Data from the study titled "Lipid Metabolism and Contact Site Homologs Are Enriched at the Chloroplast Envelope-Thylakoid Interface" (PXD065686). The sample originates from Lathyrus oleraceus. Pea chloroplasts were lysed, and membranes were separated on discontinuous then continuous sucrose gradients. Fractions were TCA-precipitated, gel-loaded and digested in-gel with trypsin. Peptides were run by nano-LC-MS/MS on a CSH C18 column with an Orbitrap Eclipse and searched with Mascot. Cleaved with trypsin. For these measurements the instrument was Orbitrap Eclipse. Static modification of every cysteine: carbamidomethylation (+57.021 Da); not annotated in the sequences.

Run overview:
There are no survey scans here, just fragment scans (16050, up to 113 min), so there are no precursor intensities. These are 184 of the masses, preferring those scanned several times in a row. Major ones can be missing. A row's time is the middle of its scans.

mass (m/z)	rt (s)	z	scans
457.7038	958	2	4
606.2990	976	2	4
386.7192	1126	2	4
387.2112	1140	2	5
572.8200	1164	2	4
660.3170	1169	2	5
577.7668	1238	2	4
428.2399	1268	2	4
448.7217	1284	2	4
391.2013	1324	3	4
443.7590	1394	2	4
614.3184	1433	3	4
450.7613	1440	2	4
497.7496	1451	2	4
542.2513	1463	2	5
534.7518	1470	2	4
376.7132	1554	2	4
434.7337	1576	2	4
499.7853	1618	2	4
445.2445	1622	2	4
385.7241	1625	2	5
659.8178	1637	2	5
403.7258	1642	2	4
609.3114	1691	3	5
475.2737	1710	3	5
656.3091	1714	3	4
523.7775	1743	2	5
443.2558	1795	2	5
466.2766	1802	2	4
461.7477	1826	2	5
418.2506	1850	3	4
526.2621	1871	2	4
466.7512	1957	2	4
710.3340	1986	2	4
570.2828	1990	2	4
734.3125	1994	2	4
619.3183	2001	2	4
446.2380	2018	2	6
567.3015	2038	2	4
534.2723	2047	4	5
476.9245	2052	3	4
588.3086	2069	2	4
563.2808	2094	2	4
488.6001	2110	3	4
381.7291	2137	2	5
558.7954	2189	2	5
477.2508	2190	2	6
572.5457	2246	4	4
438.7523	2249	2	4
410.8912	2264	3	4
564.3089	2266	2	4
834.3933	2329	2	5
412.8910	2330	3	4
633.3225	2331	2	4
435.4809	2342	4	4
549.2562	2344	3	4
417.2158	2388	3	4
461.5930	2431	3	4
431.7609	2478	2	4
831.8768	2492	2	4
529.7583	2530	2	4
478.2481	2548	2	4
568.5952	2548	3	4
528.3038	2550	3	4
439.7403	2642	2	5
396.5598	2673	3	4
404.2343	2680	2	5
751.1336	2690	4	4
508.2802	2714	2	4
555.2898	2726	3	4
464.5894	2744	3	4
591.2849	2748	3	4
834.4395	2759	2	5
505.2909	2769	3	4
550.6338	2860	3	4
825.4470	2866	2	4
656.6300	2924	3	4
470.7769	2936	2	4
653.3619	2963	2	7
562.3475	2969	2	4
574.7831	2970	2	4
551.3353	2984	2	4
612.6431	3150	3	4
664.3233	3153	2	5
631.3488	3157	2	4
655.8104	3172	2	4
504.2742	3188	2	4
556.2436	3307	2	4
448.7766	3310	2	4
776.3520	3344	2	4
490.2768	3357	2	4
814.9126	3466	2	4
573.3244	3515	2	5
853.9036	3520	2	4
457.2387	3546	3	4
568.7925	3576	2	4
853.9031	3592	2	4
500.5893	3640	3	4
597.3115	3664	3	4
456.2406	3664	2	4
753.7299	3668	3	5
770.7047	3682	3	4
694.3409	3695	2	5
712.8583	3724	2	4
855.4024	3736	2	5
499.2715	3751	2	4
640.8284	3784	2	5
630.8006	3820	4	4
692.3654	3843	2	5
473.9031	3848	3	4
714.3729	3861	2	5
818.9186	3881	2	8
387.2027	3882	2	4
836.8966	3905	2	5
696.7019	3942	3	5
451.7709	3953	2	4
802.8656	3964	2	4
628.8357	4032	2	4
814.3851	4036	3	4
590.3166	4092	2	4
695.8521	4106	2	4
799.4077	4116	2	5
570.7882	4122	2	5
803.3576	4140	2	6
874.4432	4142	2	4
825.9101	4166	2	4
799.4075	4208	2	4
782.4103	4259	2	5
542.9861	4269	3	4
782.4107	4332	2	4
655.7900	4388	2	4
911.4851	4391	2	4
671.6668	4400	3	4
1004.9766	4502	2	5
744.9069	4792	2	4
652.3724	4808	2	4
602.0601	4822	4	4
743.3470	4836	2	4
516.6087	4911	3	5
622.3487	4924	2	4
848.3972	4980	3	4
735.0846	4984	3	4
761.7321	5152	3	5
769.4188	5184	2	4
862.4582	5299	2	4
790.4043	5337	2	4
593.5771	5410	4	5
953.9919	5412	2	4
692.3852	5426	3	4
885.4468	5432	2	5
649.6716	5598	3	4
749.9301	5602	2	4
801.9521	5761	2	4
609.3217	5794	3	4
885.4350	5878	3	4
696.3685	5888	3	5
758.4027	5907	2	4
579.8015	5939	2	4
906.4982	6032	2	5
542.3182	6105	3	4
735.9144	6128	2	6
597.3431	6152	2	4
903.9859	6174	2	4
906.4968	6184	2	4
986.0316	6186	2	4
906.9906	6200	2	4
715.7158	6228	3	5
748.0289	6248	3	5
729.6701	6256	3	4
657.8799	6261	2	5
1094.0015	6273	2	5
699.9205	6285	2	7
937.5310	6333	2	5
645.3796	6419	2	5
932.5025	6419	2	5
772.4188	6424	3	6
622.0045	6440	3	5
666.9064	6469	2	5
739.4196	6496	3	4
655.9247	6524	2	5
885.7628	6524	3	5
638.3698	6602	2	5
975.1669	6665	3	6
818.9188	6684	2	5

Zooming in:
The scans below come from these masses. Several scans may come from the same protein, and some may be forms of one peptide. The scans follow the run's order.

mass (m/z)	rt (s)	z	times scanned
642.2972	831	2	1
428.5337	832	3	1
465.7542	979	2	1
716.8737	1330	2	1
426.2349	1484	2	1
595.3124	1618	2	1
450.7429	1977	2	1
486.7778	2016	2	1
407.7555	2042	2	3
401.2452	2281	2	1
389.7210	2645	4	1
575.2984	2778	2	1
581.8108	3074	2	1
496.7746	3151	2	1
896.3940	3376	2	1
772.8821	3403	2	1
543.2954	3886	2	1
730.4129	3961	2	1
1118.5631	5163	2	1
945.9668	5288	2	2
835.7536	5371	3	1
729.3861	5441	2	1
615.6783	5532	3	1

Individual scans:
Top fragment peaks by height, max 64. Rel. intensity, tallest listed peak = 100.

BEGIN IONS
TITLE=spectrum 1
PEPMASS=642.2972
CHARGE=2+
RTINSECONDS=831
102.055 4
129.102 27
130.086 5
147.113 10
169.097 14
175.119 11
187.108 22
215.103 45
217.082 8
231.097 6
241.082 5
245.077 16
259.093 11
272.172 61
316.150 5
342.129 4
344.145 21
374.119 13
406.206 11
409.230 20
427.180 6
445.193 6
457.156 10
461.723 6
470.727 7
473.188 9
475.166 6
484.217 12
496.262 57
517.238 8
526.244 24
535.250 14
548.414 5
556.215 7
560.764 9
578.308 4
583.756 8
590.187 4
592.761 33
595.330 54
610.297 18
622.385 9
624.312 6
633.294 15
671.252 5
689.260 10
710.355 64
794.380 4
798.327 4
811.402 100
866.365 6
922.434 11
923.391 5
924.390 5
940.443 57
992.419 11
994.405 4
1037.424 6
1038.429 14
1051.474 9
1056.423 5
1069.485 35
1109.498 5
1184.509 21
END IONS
Peptide: VDEETDVSHPR (0.99)
Source protein: Peptidoglycan binding-like domain-containing protein (KIW84_063795, A0A9D4WB05)
Identified fragments: 102.055 [imm(E)]; 175.119 [y1]; 187.108 [a2]; 215.103 [b2]; 217.082 [internal TD]; 231.097 [internal ET]; 241.082 [internal EE-H2O]; 245.077 [internal DE]; 259.093 [internal EE]; 272.172 [y2]; 316.150 [a3]; 344.145 [b3]; 374.119 [internal DEE]; 406.206 [y7 2+]; 409.230 [y3]; 445.193 [a4]; 461.723 [y8-H2O 2+]; 470.727 [y8 2+]; 473.188 [b4]; 475.166 [internal DEET]; 496.262 [y4]; 526.244 [y9-H2O 2+]; 535.250 [y9 2+]; 578.308 [y5-NH3]; 583.756 [y10-H2O 2+]; 592.761 [y10 2+]; 595.330 [y5]; 633.294 [precursor-H2O 2+]; 671.252 [b6-H2O]; 689.260 [b6]; 710.355 [y6]; 794.380 [y7-NH3]; 811.402 [y7]; 922.434 [y8-H2O]; 940.443 [y8]; 994.405 [b9-H2O]; 1051.474 [y9-H2O]; 1069.485 [y9]; 1184.509 [y10]

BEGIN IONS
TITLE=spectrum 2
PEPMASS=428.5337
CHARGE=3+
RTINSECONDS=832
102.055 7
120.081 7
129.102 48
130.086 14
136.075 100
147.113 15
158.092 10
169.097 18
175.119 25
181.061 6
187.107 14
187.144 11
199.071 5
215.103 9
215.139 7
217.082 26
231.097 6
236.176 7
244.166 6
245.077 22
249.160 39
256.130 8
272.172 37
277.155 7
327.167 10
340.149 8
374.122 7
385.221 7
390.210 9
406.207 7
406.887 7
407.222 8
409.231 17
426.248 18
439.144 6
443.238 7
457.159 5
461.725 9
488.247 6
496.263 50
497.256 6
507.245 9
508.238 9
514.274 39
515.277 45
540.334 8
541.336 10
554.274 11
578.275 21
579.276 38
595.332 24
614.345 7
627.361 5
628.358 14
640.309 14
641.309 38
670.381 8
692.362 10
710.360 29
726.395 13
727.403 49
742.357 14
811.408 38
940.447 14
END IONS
Same neutral mass as scan 1, in a different charge state and at about the same time. Recurring here: that scan's y2, y3, y4, y5, y6, y7, y7 2+ and y8.
Peptide: VDEETDVSHPR (0.99)
Source protein: Peptidoglycan binding-like domain-containing protein (KIW84_063795, A0A9D4WB05)
Identified fragments: 102.055 [imm(E)]; 158.092 [y1-NH3]; 175.119 [y1]; 187.107 [a2]; 215.103 [b2]; 272.172 [y2]; 374.122 [internal DEE]; 406.207 [y7 2+]; 409.231 [y3]; 461.725 [y8-H2O 2+]; 496.263 [y4]; 595.332 [y5]; 710.360 [y6]; 811.408 [y7]; 940.447 [y8]

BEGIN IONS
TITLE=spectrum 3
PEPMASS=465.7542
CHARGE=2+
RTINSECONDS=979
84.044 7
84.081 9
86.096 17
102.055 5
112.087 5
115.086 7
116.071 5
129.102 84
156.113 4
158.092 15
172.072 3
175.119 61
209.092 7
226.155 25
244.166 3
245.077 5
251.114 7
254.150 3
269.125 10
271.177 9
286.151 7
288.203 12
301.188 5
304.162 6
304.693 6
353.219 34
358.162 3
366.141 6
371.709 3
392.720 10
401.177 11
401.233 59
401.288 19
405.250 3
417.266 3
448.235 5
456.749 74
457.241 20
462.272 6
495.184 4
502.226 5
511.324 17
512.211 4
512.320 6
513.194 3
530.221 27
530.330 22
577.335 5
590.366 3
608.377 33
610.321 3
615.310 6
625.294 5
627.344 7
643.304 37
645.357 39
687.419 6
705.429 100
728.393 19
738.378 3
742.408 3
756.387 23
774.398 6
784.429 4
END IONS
Peptide: ERDELLR (0.99)
Source protein: Peptidoglycan binding-like domain-containing protein (KIW84_063795, A0A9D4WB05)
Identified fragments: 84.044 [imm(E-H2O)]; 86.096 [imm(L/I)]; 102.055 [a1]; 112.087 [imm(R-NH3)]; 158.092 [y1-NH3]; 175.119 [y1]; 245.077 [internal DE]; 269.125 [b2-NH3]; 271.177 [y2-NH3]; 286.151 [b2]; 288.203 [y2]; 358.162 [internal DEL]; 392.720 [y6-NH3 2+]; 401.177 [b3]; 401.233 [y6 2+]; 401.288 [y3]; 456.749 [precursor-H2O 2+]; 457.241 [precursor-NH3 2+]; 502.226 [a4]; 512.211 [b4-H2O]; 512.320 [y4-H2O]; 513.194 [b4-NH3]; 530.221 [b4]; 530.330 [y4]; 615.310 [a5]; 625.294 [b5-H2O]; 627.344 [y5-H2O]; 643.304 [b5]; 645.357 [y5]; 728.393 [a6]; 738.378 [b6-H2O]; 756.387 [b6]; 784.429 [y6-NH3]

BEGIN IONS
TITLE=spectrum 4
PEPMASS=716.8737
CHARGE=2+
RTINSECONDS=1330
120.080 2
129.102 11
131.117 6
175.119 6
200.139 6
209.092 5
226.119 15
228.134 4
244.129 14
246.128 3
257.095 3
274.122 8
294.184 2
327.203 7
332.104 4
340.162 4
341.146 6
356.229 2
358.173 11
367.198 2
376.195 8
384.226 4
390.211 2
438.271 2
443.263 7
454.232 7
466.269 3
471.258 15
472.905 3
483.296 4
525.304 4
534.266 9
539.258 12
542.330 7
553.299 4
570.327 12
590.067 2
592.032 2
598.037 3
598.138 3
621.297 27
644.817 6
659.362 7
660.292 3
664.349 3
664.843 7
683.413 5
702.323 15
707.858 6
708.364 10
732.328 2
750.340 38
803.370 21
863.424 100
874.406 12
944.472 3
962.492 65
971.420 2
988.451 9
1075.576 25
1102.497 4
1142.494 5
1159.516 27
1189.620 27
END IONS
Peptide: DKNLVLESGSSQR (0.99)
Source protein: Peptidoglycan binding-like domain-containing protein (KIW84_063795, A0A9D4WB05)
Identified fragments: 175.119 [y1]; 200.139 [internal NL-CO]; 226.119 [b2-H2O]; 228.134 [internal NL]; 244.129 [b2]; 327.203 [internal NLV]; 340.162 [b3-H2O]; 341.146 [b3-NH3]; 356.229 [internal KNL]; 358.173 [b3]; 390.211 [y3]; 443.263 [a4]; 454.232 [b4-NH3]; 471.258 [b4]; 534.266 [y5]; 542.330 [a5]; 553.299 [b5-NH3]; 570.327 [b5]; 621.297 [y6]; 659.362 [y12 2+]; 683.413 [b6]; 708.364 [precursor-NH3 2+]; 732.328 [y7-H2O]; 750.340 [y7]; 863.424 [y8]; 962.492 [y9]; 1075.576 [y10]; 1189.620 [y11]
Likely co-fragmented peptide: LCGNNATYYSNR, 2+, precursor 716.82. Ions: 274.122 [b2]; 376.195 [y3]; 539.258 [y4]; 702.323 [y5]; 803.370 [y6]; 874.406 [y7]; 988.451 [y8]; 1102.497 [y9]; 1159.516 [y10]

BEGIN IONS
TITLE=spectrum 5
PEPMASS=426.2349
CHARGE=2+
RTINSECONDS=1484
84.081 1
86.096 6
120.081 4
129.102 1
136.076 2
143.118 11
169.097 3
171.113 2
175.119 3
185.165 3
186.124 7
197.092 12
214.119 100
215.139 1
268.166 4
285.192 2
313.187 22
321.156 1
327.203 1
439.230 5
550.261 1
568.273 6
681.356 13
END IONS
Peptide: AVLETYR (0.99)
Source protein: Ferredoxin--nitrite reductase, chloroplastic (KIW84_073203, A0A9D4VNU4)
Identified fragments: 86.096 [imm(L/I)]; 136.076 [imm(Y)]; 143.118 [a2]; 171.113 [b2]; 175.119 [y1]; 321.156 [y2-NH3]; 439.230 [y3]; 550.261 [y4-H2O]; 568.273 [y4]; 681.356 [y5]

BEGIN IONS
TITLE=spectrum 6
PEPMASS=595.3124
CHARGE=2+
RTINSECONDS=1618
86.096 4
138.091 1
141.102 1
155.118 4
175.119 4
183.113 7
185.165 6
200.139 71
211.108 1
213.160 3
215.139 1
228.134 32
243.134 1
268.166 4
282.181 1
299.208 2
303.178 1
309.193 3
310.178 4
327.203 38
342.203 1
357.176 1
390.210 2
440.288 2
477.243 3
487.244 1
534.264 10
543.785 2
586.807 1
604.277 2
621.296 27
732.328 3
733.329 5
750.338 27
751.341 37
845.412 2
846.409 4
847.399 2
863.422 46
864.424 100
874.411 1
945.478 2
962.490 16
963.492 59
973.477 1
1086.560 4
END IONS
Relative to scan 4, the neutral mass is about 243.12 Da lighter. Recurring here: that scan's y1, y3, y5, y6, y7, y8 and y9. Shifted by that mass: scan 4's b4 to 228.134 (b2 here), b5 to 327.203 (b3 here), b6 to 440.288 (b4 here).
Peptide: NLVLESGSSQR (0.99)
Source protein: Peptidoglycan binding-like domain-containing protein (KIW84_063795, A0A9D4WB05)
Identified fragments: 86.096 [imm(L/I)]; 175.119 [y1]; 185.165 [internal LV-CO]; 200.139 [a2]; 211.108 [b2-NH3]; 213.160 [internal LV]; 215.139 [internal LE-CO]; 228.134 [b2]; 243.134 [internal LE]; 299.208 [a3]; 303.178 [y2]; 309.193 [b3-H2O]; 310.178 [b3-NH3]; 327.203 [b3]; 342.203 [internal VLE]; 390.210 [y3]; 440.288 [b4]; 477.243 [y4]; 534.264 [y5]; 621.296 [y6]; 732.328 [y7-H2O]; 750.338 [y7]; 845.412 [y8-H2O]; 863.422 [y8]; 962.490 [y9]

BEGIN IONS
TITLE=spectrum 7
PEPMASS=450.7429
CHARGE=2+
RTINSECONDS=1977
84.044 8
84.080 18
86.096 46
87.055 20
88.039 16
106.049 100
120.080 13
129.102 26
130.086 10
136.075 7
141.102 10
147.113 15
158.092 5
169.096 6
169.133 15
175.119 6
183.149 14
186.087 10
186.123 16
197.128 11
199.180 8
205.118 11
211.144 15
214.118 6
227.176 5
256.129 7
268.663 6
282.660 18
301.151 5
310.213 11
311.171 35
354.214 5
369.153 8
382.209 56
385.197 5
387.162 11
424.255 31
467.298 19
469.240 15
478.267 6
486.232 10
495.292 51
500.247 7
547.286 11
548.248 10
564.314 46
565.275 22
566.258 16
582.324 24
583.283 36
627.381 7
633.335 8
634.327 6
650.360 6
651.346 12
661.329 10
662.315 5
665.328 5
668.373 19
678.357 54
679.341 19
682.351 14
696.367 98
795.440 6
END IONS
Peptide: IPVNASNVS (0.98)
Source protein: 2-isopropylmalate synthase (KIW84_066511, A0A9D5ABN5)
Identified fragments: 86.096 [imm(L/I)]; 87.055 [imm(N)]; 88.039 [y1-H2O]; 106.049 [y1]; 158.092 [internal NA-CO]; 169.133 [internal PV-CO]; 183.149 [a2]; 186.087 [internal NA]; 186.123 [internal VN-CO]; 197.128 [internal PV]; 205.118 [y2]; 211.144 [b2]; 214.118 [internal VN]; 301.151 [y3-H2O]; 310.213 [b3]; 311.171 [internal PVN]; 382.209 [internal PVNA]; 387.162 [internal NASN]; 424.255 [b4]; 467.298 [a5]; 469.240 [internal PVNAS]; 478.267 [b5-NH3]; 495.292 [b5]; 564.314 [b6-H2O]; 582.324 [b6]; 583.283 [internal PVNASN]; 668.373 [a7]; 678.357 [b7-H2O]; 679.341 [b7-NH3]; 696.367 [b7]; 795.440 [b8]

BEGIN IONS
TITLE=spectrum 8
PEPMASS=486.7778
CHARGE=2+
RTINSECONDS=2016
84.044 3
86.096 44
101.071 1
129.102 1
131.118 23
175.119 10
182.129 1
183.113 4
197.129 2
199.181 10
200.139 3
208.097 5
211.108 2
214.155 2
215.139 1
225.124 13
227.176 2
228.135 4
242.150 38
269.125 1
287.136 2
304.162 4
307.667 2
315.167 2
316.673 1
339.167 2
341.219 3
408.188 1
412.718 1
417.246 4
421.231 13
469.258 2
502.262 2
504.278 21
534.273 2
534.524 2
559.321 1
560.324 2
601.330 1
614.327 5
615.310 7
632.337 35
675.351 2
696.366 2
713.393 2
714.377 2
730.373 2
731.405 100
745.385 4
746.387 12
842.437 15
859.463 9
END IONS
Peptide: LQVQSLER (0.99)
Source protein: Peptidoglycan binding-like domain-containing protein (KIW84_063795, A0A9D4WB05)
Identified fragments: 84.044 [imm(E-H2O)]; 86.096 [imm(L/I)]; 101.071 [imm(Q)]; 175.119 [y1]; 200.139 [internal QV-CO]; 214.155 [a2]; 225.124 [b2-NH3]; 228.135 [internal QV]; 242.150 [b2]; 287.136 [y2-NH3]; 304.162 [y2]; 307.667 [y5-H2O 2+]; 315.167 [internal VQS]; 316.673 [y5 2+]; 341.219 [b3]; 417.246 [y3]; 421.231 [y7-H2O 2+]; 504.278 [y4]; 614.327 [y5-H2O]; 615.310 [y5-NH3]; 632.337 [y5]; 713.393 [y6-H2O]; 714.377 [y6-NH3]; 731.405 [y6]; 842.437 [y7-NH3]; 859.463 [y7]

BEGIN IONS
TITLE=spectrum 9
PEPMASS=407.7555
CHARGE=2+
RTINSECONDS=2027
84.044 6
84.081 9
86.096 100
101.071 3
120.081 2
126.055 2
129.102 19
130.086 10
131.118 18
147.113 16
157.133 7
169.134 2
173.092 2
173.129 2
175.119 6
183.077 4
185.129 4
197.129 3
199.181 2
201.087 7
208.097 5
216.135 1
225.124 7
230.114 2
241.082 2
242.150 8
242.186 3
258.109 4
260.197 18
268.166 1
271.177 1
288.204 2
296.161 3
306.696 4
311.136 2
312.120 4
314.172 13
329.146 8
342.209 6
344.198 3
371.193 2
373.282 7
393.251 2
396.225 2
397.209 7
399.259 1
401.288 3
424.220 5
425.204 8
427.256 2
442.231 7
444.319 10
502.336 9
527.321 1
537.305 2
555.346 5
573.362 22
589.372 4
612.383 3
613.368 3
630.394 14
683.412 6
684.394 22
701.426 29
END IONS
Peptide: LQEALLK (0.99)
Source protein: Peptidoglycan binding-like domain-containing protein (KIW84_063795, A0A9D4WB05)
Identified fragments: 84.044 [imm(E-H2O)]; 84.081 [imm(K-NH3)]; 86.096 [imm(L/I)]; 101.071 [imm(Q)]; 129.102 [y1-H2O]; 130.086 [y1-NH3]; 147.113 [y1]; 173.092 [internal EA-CO]; 183.077 [internal EA-H2O]; 201.087 [internal EA]; 225.124 [b2-NH3]; 230.114 [internal QE-CO]; 242.150 [b2]; 242.186 [y2-H2O]; 258.109 [internal QE]; 260.197 [y2]; 296.161 [internal EAL-H2O]; 311.136 [internal QEA-H2O]; 314.172 [internal EAL]; 329.146 [internal QEA]; 342.209 [y6-H2O 2+]; 371.193 [b3]; 373.282 [y3]; 424.220 [b4-H2O]; 425.204 [b4-NH3]; 427.256 [internal EALL]; 442.231 [b4]; 444.319 [y4]; 537.305 [b5-H2O]; 555.346 [y5-H2O]; 573.362 [y5]; 683.412 [y6-H2O]; 684.394 [y6-NH3]; 701.426 [y6]
Likely co-fragmented peptide: IAQTLLR, 2+, precursor 407.76. Ions: 175.119 [y1]; 185.129 [b2]; 288.204 [y2]; 401.288 [y3]; 502.336 [y4]; 527.321 [b5]; 630.394 [y5]

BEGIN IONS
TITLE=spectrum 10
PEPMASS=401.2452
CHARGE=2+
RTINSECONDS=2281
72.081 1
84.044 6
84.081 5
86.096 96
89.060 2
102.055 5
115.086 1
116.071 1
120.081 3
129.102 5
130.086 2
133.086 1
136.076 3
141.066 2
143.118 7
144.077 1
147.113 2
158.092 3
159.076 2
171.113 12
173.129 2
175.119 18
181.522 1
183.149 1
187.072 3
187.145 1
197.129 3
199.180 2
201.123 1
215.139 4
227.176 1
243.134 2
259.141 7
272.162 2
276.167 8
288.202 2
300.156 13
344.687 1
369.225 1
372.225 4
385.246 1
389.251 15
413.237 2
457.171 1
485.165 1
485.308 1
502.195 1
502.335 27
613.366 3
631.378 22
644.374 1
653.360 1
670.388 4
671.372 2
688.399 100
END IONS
Peptide: IGELLTR (0.99)
Source protein: FtsZ protein (ftsZ, O65875)
Identified fragments: 84.044 [imm(E-H2O)]; 86.096 [imm(L/I)]; 102.055 [imm(E)]; 143.118 [a2]; 158.092 [y1-NH3]; 159.076 [internal GE-CO]; 171.113 [b2]; 175.119 [y1]; 187.072 [internal GE]; 187.145 [internal LT-CO]; 197.129 [internal LT-H2O]; 199.180 [internal LL-CO]; 215.139 [internal LT]; 227.176 [internal LL]; 243.134 [internal EL]; 259.141 [y2-NH3]; 272.162 [a3]; 276.167 [y2]; 300.156 [b3]; 372.225 [y3-NH3]; 385.246 [a4]; 389.251 [y3]; 413.237 [b4]; 485.308 [y4-NH3]; 502.335 [y4]; 613.366 [y5-H2O]; 631.378 [y5]; 670.388 [y6-H2O]; 671.372 [y6-NH3]; 688.399 [y6]

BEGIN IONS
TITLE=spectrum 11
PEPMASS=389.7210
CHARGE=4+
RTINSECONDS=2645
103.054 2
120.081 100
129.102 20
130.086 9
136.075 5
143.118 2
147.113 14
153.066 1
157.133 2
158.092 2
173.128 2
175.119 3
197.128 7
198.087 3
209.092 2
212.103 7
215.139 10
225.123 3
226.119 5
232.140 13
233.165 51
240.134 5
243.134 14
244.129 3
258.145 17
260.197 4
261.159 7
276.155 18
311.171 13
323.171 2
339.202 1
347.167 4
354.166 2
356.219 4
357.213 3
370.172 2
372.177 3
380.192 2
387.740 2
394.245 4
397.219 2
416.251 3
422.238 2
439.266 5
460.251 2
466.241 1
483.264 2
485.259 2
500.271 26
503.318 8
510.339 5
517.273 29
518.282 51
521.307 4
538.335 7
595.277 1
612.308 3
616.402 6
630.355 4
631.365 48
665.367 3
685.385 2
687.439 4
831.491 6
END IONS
Peptide: no reliable match

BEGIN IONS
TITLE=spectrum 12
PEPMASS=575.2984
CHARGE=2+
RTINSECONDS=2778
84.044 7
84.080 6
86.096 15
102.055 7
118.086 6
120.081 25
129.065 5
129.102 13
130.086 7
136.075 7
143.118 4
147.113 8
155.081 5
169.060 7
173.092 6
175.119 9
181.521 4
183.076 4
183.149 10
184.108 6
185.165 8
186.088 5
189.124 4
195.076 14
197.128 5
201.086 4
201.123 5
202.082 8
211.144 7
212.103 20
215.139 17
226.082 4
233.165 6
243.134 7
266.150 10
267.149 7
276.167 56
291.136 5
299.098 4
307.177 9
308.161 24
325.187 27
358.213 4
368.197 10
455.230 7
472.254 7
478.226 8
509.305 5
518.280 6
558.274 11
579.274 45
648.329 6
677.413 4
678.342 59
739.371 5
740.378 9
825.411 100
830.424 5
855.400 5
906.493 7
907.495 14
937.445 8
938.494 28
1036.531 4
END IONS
Peptide: NPLFVTSDTR (0.99)
Source protein: CBS domain-containing protein cbscbspb3 (KIW84_071215, A0A9D4ZVP2)
Identified fragments: 86.096 [imm(L/I)]; 120.081 [imm(F)]; 175.119 [y1]; 183.149 [internal PL-CO]; 184.108 [a2]; 195.076 [b2-NH3]; 201.123 [internal VT]; 211.144 [internal PL]; 212.103 [b2]; 276.167 [y2]; 307.177 [b3-H2O]; 308.161 [b3-NH3]; 325.187 [b3]; 358.213 [internal PLF]; 455.230 [b4-NH3]; 472.254 [b4]; 478.226 [y4]; 518.280 [y9 2+]; 579.274 [y5]; 678.342 [y6]; 825.411 [y7]; 938.494 [y8]

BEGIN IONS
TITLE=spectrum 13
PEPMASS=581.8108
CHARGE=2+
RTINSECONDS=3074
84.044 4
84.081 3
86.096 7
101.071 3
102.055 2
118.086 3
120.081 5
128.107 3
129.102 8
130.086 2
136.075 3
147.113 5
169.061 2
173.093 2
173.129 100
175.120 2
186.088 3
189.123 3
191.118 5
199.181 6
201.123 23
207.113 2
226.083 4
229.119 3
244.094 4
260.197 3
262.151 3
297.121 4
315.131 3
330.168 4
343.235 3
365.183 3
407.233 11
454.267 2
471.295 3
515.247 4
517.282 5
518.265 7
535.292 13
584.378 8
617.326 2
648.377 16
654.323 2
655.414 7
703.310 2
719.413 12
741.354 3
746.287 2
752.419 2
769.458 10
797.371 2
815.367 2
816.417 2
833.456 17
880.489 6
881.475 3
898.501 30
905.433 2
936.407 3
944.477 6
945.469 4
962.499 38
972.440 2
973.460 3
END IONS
Peptide: TVENALQM(ox)LK (0.99)
Source protein: Magnesium-protoporphyrin IX methyltransferase C-terminal domain-containing protein (KIW84_071032, A0A9D4VH96)
Identified fragments: 84.044 [imm(E-H2O)]; 84.081 [imm(K-NH3)]; 86.096 [imm(L/I)]; 101.071 [imm(Q)]; 102.055 [imm(E)]; 129.102 [y1-H2O]; 130.086 [y1-NH3]; 147.113 [y1]; 173.129 [a2]; 186.088 [internal NA]; 201.123 [b2]; 226.083 [internal EN-H2O]; 229.119 [internal VE]; 244.094 [internal EN]; 260.197 [y2]; 297.121 [internal ENA-H2O]; 315.131 [internal ENA]; 330.168 [b3]; 343.235 [y3-CH4SO]; 407.233 [y3]; 471.295 [y4-CH4SO]; 515.247 [b5]; 517.282 [y4-H2O]; 518.265 [y4-NH3]; 535.292 [y4]; 584.378 [y5-CH4SO]; 648.377 [y5]; 655.414 [y6-CH4SO]; 719.413 [y6]; 769.458 [y7-CH4SO]; 833.456 [y7]; 898.501 [y8-CH4SO]; 945.469 [y8-NH3]; 962.499 [y8]

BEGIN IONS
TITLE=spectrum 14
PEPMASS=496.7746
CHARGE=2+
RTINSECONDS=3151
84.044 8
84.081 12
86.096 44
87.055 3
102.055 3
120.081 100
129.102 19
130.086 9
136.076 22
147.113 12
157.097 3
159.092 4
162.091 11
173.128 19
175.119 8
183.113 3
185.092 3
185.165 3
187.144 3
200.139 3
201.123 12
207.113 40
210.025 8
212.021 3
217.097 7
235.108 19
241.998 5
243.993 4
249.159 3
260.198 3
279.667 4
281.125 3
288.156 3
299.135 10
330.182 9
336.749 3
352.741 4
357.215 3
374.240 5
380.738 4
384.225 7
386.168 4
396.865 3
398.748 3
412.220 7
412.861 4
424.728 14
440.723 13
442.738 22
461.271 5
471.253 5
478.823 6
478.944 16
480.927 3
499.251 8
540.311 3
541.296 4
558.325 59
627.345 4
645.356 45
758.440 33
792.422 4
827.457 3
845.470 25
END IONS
Peptide: FSLSPSNIK (0.99)
Source protein: 4-(cytidine 5'-diphospho)-2-C-methyl-D-erythritol kinase (KIW84_055507, A0A9D4WX03)
Identified fragments: 84.081 [imm(K-NH3)]; 86.096 [imm(L/I)]; 87.055 [imm(N)]; 120.081 [imm(F)]; 129.102 [y1-H2O]; 130.086 [y1-NH3]; 147.113 [y1]; 157.097 [internal SP-CO]; 173.128 [internal SL-CO]; 183.113 [internal SL-H2O]; 185.092 [internal SP]; 201.123 [internal SL]; 207.113 [a2]; 217.097 [b2-H2O]; 235.108 [b2]; 260.198 [y2]; 279.667 [y5 2+]; 281.125 [internal PSN-H2O]; 288.156 [internal SLS]; 299.135 [internal PSN]; 330.182 [b3-H2O]; 357.215 [y3-NH3]; 374.240 [y3]; 386.168 [internal SPSN]; 412.220 [internal PSNI]; 461.271 [y4]; 540.311 [y5-H2O]; 541.296 [y5-NH3]; 558.325 [y5]; 627.345 [y6-H2O]; 645.356 [y6]; 758.440 [y7]; 827.457 [y8-H2O]; 845.470 [y8]

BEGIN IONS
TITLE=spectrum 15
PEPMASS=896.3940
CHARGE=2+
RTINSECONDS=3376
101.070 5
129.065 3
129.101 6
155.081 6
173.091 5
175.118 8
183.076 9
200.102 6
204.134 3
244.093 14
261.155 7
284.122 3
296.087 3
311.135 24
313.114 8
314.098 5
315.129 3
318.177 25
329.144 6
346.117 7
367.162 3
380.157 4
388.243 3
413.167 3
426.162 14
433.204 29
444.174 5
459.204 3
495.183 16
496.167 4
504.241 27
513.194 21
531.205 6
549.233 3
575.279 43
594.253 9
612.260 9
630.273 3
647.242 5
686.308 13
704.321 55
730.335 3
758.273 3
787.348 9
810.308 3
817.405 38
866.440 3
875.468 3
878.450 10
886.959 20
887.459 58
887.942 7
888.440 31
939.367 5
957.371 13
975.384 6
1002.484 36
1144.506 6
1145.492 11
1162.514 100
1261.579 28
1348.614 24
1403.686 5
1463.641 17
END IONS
Peptide: EAQDSVCNAIEAADGGGK (0.99)
Source protein: coproporphyrinogen oxidase (KIW84_020037, A0A9D4Y9E5)
Identified fragments: 101.070 [imm(Q)]; 129.101 [y1-H2O]; 173.091 [a2]; 183.076 [b2-H2O]; 200.102 [internal AQ]; 204.134 [y2]; 244.093 [internal QD]; 261.155 [y3]; 311.135 [b3-H2O]; 315.129 [internal AQD]; 318.177 [y4]; 329.144 [b3]; 346.117 [internal CNA]; 426.162 [b4-H2O]; 433.204 [y5]; 444.174 [b4]; 459.204 [internal CNAI]; 504.241 [y6]; 513.194 [b5-H2O]; 531.205 [b5]; 575.279 [y7]; 612.260 [b6-H2O]; 630.273 [b6]; 686.308 [y8-H2O]; 704.321 [y8]; 787.348 [y16-H2O 2+]; 817.405 [y9]; 888.440 [y10]; 957.371 [b9-H2O]; 975.384 [b9]; 1002.484 [y11]; 1144.506 [y12-H2O]; 1145.492 [y12-NH3]; 1162.514 [y12]; 1261.579 [y13]; 1348.614 [y14]; 1463.641 [y15]

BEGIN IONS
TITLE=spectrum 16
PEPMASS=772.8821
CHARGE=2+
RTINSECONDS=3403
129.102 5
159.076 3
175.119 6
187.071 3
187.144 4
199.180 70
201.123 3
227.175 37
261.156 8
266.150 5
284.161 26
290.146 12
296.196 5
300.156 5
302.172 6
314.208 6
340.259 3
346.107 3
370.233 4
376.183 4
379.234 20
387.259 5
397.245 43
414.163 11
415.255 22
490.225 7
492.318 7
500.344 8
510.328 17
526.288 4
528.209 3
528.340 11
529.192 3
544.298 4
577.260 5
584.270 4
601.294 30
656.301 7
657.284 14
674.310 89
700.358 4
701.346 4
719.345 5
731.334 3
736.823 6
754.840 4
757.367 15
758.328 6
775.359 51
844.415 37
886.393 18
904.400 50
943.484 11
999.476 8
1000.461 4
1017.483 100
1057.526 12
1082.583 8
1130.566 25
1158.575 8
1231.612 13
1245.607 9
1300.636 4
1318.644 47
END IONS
Peptide: DALSTNVSGVPVDDR (0.90)
Source protein: 4-(cytidine 5'-diphospho)-2-C-methyl-D-erythritol kinase (KIW84_055507, A0A9D4WX03)
Identified fragments: 159.076 [a2]; 175.119 [y1]; 187.071 [b2]; 290.146 [y2]; 300.156 [b3]; 584.270 [b6-H2O]; 601.294 [y5]; 700.358 [y6]; 701.346 [b7]; 844.415 [y8]; 943.484 [y9]; 1057.526 [y10]; 1158.575 [y11]; 1245.607 [y12]
Likely co-fragmented peptide: IISTIIETPSNDNK, 2+, precursor 772.91. Ions: 227.175 [b2]; 261.156 [y2]; 314.208 [b3]; 376.183 [y3]; 415.255 [b4]; 490.225 [y4]; 528.340 [b5]; 577.260 [y5]; 674.310 [y6]; 775.359 [y7]; 904.400 [y8]; 1017.483 [y9]; 1130.566 [y10]; 1231.612 [y11]; 1318.644 [y12]

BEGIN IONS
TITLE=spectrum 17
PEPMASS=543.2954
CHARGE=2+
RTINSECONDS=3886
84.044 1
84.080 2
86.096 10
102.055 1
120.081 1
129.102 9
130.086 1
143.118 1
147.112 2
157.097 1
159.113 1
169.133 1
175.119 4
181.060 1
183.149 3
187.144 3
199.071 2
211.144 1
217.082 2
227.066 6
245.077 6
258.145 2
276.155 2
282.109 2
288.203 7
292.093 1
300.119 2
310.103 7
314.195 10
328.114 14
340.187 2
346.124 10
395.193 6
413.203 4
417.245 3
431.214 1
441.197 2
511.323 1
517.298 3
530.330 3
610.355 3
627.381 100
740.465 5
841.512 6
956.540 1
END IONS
Peptide: EDTIPIELR (0.99)
Source protein: 3-hydroxyacyl-[acyl-carrier-protein] dehydratase (KIW84_072486, A0A9D4VLV9)
Identified fragments: 84.044 [imm(E-H2O)]; 86.096 [imm(L/I)]; 102.055 [a1]; 175.119 [y1]; 183.149 [internal IP-CO]; 211.144 [internal IP]; 217.082 [a2]; 227.066 [b2-H2O]; 245.077 [b2]; 288.203 [y2]; 314.195 [y5 2+]; 328.114 [b3-H2O]; 340.187 [internal PIE]; 346.124 [b3]; 417.245 [y3]; 441.197 [b4-H2O]; 530.330 [y4]; 610.355 [y5-NH3]; 627.381 [y5]; 740.465 [y6]; 841.512 [y7]; 956.540 [y8]

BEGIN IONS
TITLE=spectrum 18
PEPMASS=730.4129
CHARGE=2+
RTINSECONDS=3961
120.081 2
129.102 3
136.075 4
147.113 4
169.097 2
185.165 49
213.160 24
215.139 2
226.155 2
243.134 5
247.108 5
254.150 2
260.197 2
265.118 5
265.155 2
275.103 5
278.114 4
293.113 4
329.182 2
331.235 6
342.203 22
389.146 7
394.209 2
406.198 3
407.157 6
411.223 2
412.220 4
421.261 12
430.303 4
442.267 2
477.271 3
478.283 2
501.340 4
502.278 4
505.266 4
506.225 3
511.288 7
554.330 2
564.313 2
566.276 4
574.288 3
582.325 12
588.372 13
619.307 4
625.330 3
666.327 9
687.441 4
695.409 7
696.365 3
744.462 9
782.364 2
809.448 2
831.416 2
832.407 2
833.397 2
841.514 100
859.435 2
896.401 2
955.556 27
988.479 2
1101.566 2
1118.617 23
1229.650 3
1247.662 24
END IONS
Peptide: VIEYNPGVSAVAIK (0.99)
Source protein: 3-hydroxyacyl-[acyl-carrier-protein] dehydratase (KIW84_072486, A0A9D4VLV9)
Identified fragments: 129.102 [y1-H2O]; 136.075 [imm(Y)]; 147.113 [y1]; 185.165 [a2]; 213.160 [b2]; 215.139 [internal IE-CO]; 243.134 [internal IE]; 254.150 [internal PGV]; 260.197 [y2]; 265.118 [internal EY-CO]; 275.103 [internal EY-H2O]; 278.114 [internal YN]; 293.113 [internal EY]; 329.182 [internal SAVA]; 331.235 [y3]; 342.203 [b3]; 389.146 [internal EYN-H2O]; 406.198 [internal IEY]; 407.157 [internal EYN]; 412.220 [internal PGVSA]; 421.261 [y9 2+]; 430.303 [y4]; 477.271 [a4]; 478.283 [y10 2+]; 501.340 [y5]; 505.266 [b4]; 511.288 [internal PGVSAV]; 588.372 [y6]; 619.307 [b5]; 687.441 [y7]; 744.462 [y8]; 841.514 [y9]; 955.556 [y10]; 1118.617 [y11]; 1229.650 [y12-H2O]; 1247.662 [y12]

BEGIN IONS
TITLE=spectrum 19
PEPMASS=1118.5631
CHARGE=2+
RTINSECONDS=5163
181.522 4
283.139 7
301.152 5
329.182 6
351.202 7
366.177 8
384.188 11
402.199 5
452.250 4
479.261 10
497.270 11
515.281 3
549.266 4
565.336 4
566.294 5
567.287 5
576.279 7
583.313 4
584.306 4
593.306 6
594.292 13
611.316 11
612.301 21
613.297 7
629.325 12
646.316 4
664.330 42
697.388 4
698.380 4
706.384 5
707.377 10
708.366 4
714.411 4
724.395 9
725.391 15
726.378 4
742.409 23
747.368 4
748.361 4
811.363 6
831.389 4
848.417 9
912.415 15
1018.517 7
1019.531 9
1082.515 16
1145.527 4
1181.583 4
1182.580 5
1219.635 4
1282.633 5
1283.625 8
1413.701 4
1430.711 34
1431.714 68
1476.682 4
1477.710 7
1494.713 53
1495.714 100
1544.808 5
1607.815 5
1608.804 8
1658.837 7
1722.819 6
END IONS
Peptide: AGATTLNIPDTVGITM(ox)PSEFGK (0.99)
Source protein: 2-isopropylmalate synthase (KIW84_066511, A0A9D5ABN5)
Identified fragments: 283.139 [b4-H2O]; 301.152 [b4]; 329.182 [internal TLN]; 351.202 [y3]; 384.188 [b5-H2O]; 402.199 [b5]; 497.270 [b6-H2O]; 515.281 [b6]; 549.266 [y5-H2O]; 611.316 [b7-H2O]; 612.301 [b7-NH3]; 629.325 [b7]; 646.316 [y6-H2O]; 664.330 [y6]; 714.411 [a8]; 724.395 [b8-H2O]; 725.391 [b8-NH3]; 742.409 [b8]; 747.368 [y7-CH4SO]; 811.363 [y7]; 848.417 [y8-CH4SO]; 912.415 [y8]; 1018.517 [y10-CH4SO]; 1082.515 [y10]; 1181.583 [y11]; 1182.580 [y11 13C]; 1282.633 [y12]; 1430.711 [y14-CH4SO]; 1494.713 [y14]; 1607.815 [y15]; 1608.804 [y15 13C]

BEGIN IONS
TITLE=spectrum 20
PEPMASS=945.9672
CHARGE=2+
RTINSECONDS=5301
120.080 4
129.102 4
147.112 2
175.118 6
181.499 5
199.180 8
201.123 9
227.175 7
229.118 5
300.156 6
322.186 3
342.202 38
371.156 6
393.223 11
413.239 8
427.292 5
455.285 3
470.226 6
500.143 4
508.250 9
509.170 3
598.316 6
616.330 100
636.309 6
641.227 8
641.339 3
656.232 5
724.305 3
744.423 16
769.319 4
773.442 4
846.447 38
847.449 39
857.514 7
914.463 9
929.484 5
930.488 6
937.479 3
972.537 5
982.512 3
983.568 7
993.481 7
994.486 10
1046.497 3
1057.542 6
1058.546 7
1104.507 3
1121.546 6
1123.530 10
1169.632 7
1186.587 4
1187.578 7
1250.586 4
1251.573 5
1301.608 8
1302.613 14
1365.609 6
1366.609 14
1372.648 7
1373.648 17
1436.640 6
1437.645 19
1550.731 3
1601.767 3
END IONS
Peptide: LLDIADEQM(ox)PLQDAFR (0.99)
Source protein: FtsZ protein (ftsZ, O65875)
Identified fragments: 120.080 [imm(F)]; 175.118 [y1]; 199.180 [a2]; 227.175 [b2]; 300.156 [internal DIA]; 322.186 [y2]; 342.202 [b3]; 393.223 [y3]; 413.239 [internal LDIA]; 427.292 [a4]; 455.285 [b4]; 508.250 [y4]; 636.309 [y5]; 846.447 [y7]; 847.449 [y7 13C]; 929.484 [y8-CH4SO]; 993.481 [y8]; 1057.542 [y9-CH4SO]; 1058.546 [y9-CH4SO 13C]; 1104.507 [y9-NH3]; 1121.546 [y9]; 1186.587 [y10-CH4SO]; 1250.586 [y10]; 1301.608 [y11-CH4SO]; 1365.609 [y11]; 1372.648 [y12-CH4SO]; 1436.640 [y12]

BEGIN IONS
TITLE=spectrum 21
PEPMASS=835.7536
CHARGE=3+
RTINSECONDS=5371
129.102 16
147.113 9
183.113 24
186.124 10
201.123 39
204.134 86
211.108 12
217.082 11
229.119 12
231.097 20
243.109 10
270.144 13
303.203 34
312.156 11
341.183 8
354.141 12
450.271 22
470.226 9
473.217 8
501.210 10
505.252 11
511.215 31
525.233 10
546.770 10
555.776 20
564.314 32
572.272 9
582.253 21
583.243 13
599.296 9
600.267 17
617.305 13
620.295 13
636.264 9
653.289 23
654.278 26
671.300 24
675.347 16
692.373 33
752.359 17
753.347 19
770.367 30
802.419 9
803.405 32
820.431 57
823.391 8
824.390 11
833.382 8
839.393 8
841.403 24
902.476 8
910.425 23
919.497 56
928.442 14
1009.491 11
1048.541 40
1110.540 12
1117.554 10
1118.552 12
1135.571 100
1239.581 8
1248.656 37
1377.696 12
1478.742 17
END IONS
Peptide: EVENGAAVASVTEISEVQQNFVGK (0.99)
Source protein: Peptidoglycan binding-like domain-containing protein (KIW84_063795, A0A9D4WB05)
Identified fragments: 129.102 [y1-H2O]; 147.113 [y1]; 186.124 [y2-H2O]; 201.123 [a2]; 204.134 [y2]; 211.108 [b2-H2O]; 217.082 [internal SE]; 229.119 [b2]; 231.097 [internal TE]; 243.109 [internal QN]; 303.203 [y3]; 450.271 [y4]; 511.215 [b5-H2O]; 564.314 [y5]; 582.253 [b6-H2O]; 600.267 [b6]; 653.289 [b7-H2O]; 654.278 [b7-NH3]; 671.300 [b7]; 675.347 [y6-NH3]; 692.373 [y6]; 752.359 [b8-H2O]; 753.347 [b8-NH3]; 770.367 [b8]; 803.405 [y7-NH3]; 820.431 [y7]; 823.391 [b9-H2O]; 841.403 [b9]; 902.476 [y8-NH3]; 910.425 [b10-H2O]; 919.497 [y8]; 928.442 [b10]; 1009.491 [b11-H2O]; 1048.541 [y9]; 1110.540 [b12-H2O]; 1117.554 [y10-H2O]; 1118.552 [y10-NH3]; 1135.571 [y10]; 1239.581 [b13-H2O]; 1248.656 [y11]; 1377.696 [y12]; 1478.742 [y13]

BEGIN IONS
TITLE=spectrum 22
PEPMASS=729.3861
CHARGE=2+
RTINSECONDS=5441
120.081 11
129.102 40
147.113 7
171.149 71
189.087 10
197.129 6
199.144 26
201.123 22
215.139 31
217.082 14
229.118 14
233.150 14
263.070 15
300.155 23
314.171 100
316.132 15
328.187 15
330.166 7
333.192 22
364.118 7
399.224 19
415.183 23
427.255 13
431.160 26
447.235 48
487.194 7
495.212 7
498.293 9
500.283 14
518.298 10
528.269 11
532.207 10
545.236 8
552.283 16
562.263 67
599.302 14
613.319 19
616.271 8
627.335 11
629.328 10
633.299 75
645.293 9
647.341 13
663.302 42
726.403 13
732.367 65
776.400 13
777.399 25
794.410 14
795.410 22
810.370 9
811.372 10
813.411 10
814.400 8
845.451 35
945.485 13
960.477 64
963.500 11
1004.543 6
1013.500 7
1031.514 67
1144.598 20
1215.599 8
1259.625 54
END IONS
Peptide: none found
Several fragments fit a peptide of similar m/z: EIKFEFPAM(ox)DTL, 2+, precursor 728.86. Ions: 233.150 [y2]; 495.212 [y4]; 518.298 [b4]; 647.341 [b5]; 663.302 [y6]; 794.410 [b6]; 810.370 [y7]

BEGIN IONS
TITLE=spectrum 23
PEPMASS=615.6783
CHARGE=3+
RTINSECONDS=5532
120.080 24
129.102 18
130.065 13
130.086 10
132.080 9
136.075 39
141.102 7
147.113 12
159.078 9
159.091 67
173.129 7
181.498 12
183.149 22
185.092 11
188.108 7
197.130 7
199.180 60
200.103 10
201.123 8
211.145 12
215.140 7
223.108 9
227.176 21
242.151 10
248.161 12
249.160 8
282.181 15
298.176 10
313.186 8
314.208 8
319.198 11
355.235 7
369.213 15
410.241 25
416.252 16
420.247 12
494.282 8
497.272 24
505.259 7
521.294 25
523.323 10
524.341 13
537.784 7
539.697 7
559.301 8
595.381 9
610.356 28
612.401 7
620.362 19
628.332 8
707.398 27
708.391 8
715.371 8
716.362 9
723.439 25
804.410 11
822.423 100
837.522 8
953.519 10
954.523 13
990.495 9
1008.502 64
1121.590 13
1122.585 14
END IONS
Peptide: no peptide assigned

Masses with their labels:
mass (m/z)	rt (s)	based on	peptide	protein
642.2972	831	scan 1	VDEETDVSHPR	Peptidoglycan binding-like domain-containing protein (A0A9D4WB05)
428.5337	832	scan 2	VDEETDVSHPR	Peptidoglycan binding-like domain-containing protein (A0A9D4WB05)
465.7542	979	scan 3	ERDELLR	Peptidoglycan binding-like domain-containing protein (A0A9D4WB05)
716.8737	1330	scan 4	DKNLVLESGSSQR	Peptidoglycan binding-like domain-containing protein (A0A9D4WB05)
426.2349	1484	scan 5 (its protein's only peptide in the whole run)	AVLETYR	Ferredoxin--nitrite reductase, chloroplastic (A0A9D4VNU4) (rests on one peptide)
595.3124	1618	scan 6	NLVLESGSSQR	Peptidoglycan binding-like domain-containing protein (A0A9D4WB05)
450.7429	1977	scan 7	IPVNASNVS	2-isopropylmalate synthase (A0A9D5ABN5)
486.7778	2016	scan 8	LQVQSLER	Peptidoglycan binding-like domain-containing protein (A0A9D4WB05)
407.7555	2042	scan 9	LQEALLK	Peptidoglycan binding-like domain-containing protein (A0A9D4WB05)
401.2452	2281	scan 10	IGELLTR	ftsZ
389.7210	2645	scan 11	not assigned	-
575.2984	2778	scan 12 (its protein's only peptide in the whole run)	NPLFVTSDTR	CBS domain-containing protein cbscbspb3 (A0A9D4ZVP2) (rests on one peptide)
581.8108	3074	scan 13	TVENALQM(ox)LK	Magnesium-protoporphyrin IX methyltransferase C-terminal domain-containing protein (A0A9D4VH96)
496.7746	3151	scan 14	FSLSPSNIK	4-(cytidine 5'-diphospho)-2-C-methyl-D-erythritol kinase (A0A9D4WX03)
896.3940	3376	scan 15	EAQDSVCNAIEAADGGGK	coproporphyrinogen oxidase (A0A9D4Y9E5)
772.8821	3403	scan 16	DALSTNVSGVPVDDR	4-(cytidine 5'-diphospho)-2-C-methyl-D-erythritol kinase (A0A9D4WX03)
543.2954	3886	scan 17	EDTIPIELR	3-hydroxyacyl-[acyl-carrier-protein] dehydratase (A0A9D4VLV9)
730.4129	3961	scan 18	VIEYNPGVSAVAIK	3-hydroxyacyl-[acyl-carrier-protein] dehydratase (A0A9D4VLV9)
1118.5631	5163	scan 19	AGATTLNIPDTVGITM(ox)PSEFGK	2-isopropylmalate synthase (A0A9D5ABN5)
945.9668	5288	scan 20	LLDIADEQM(ox)PLQDAFR	ftsZ
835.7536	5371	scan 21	EVENGAAVASVTEISEVQQNFVGK	Peptidoglycan binding-like domain-containing protein (A0A9D4WB05)
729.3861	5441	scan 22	not assigned	-
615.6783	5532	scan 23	not assigned	-

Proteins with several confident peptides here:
- Scans 1, 2, 3, 4, 6, 8, 9 and 21: 7 peptides of Peptidoglycan binding-like domain-containing protein (KIW84_063795, A0A9D4WB05). These scans cover residues 79-85, 92-99, 127-139, 190-196 and 267-301 of its 390 residues.
- Scans 7 and 19: 2 peptides of 2-isopropylmalate synthase (KIW84_066511, A0A9D5ABN5). These scans cover residues 244-265 and 612-620 of its 620 residues.
- Scans 10 and 20: 2 peptides of FtsZ protein (ftsZ, O65875). These scans cover residues 114-120 and 222-237 of its 423 residues.
- Scans 14 and 16: 2 peptides of 4-(cytidine 5'-diphospho)-2-C-methyl-D-erythritol kinase (KIW84_055507, A0A9D4WX03). These scans cover residues 131-154 of its 407 residues.
- Scans 17 and 18: 2 peptides of 3-hydroxyacyl-[acyl-carrier-protein] dehydratase (KIW84_072486, A0A9D4VLV9). These scans cover residues 59-67 and 96-109 of its 220 residues.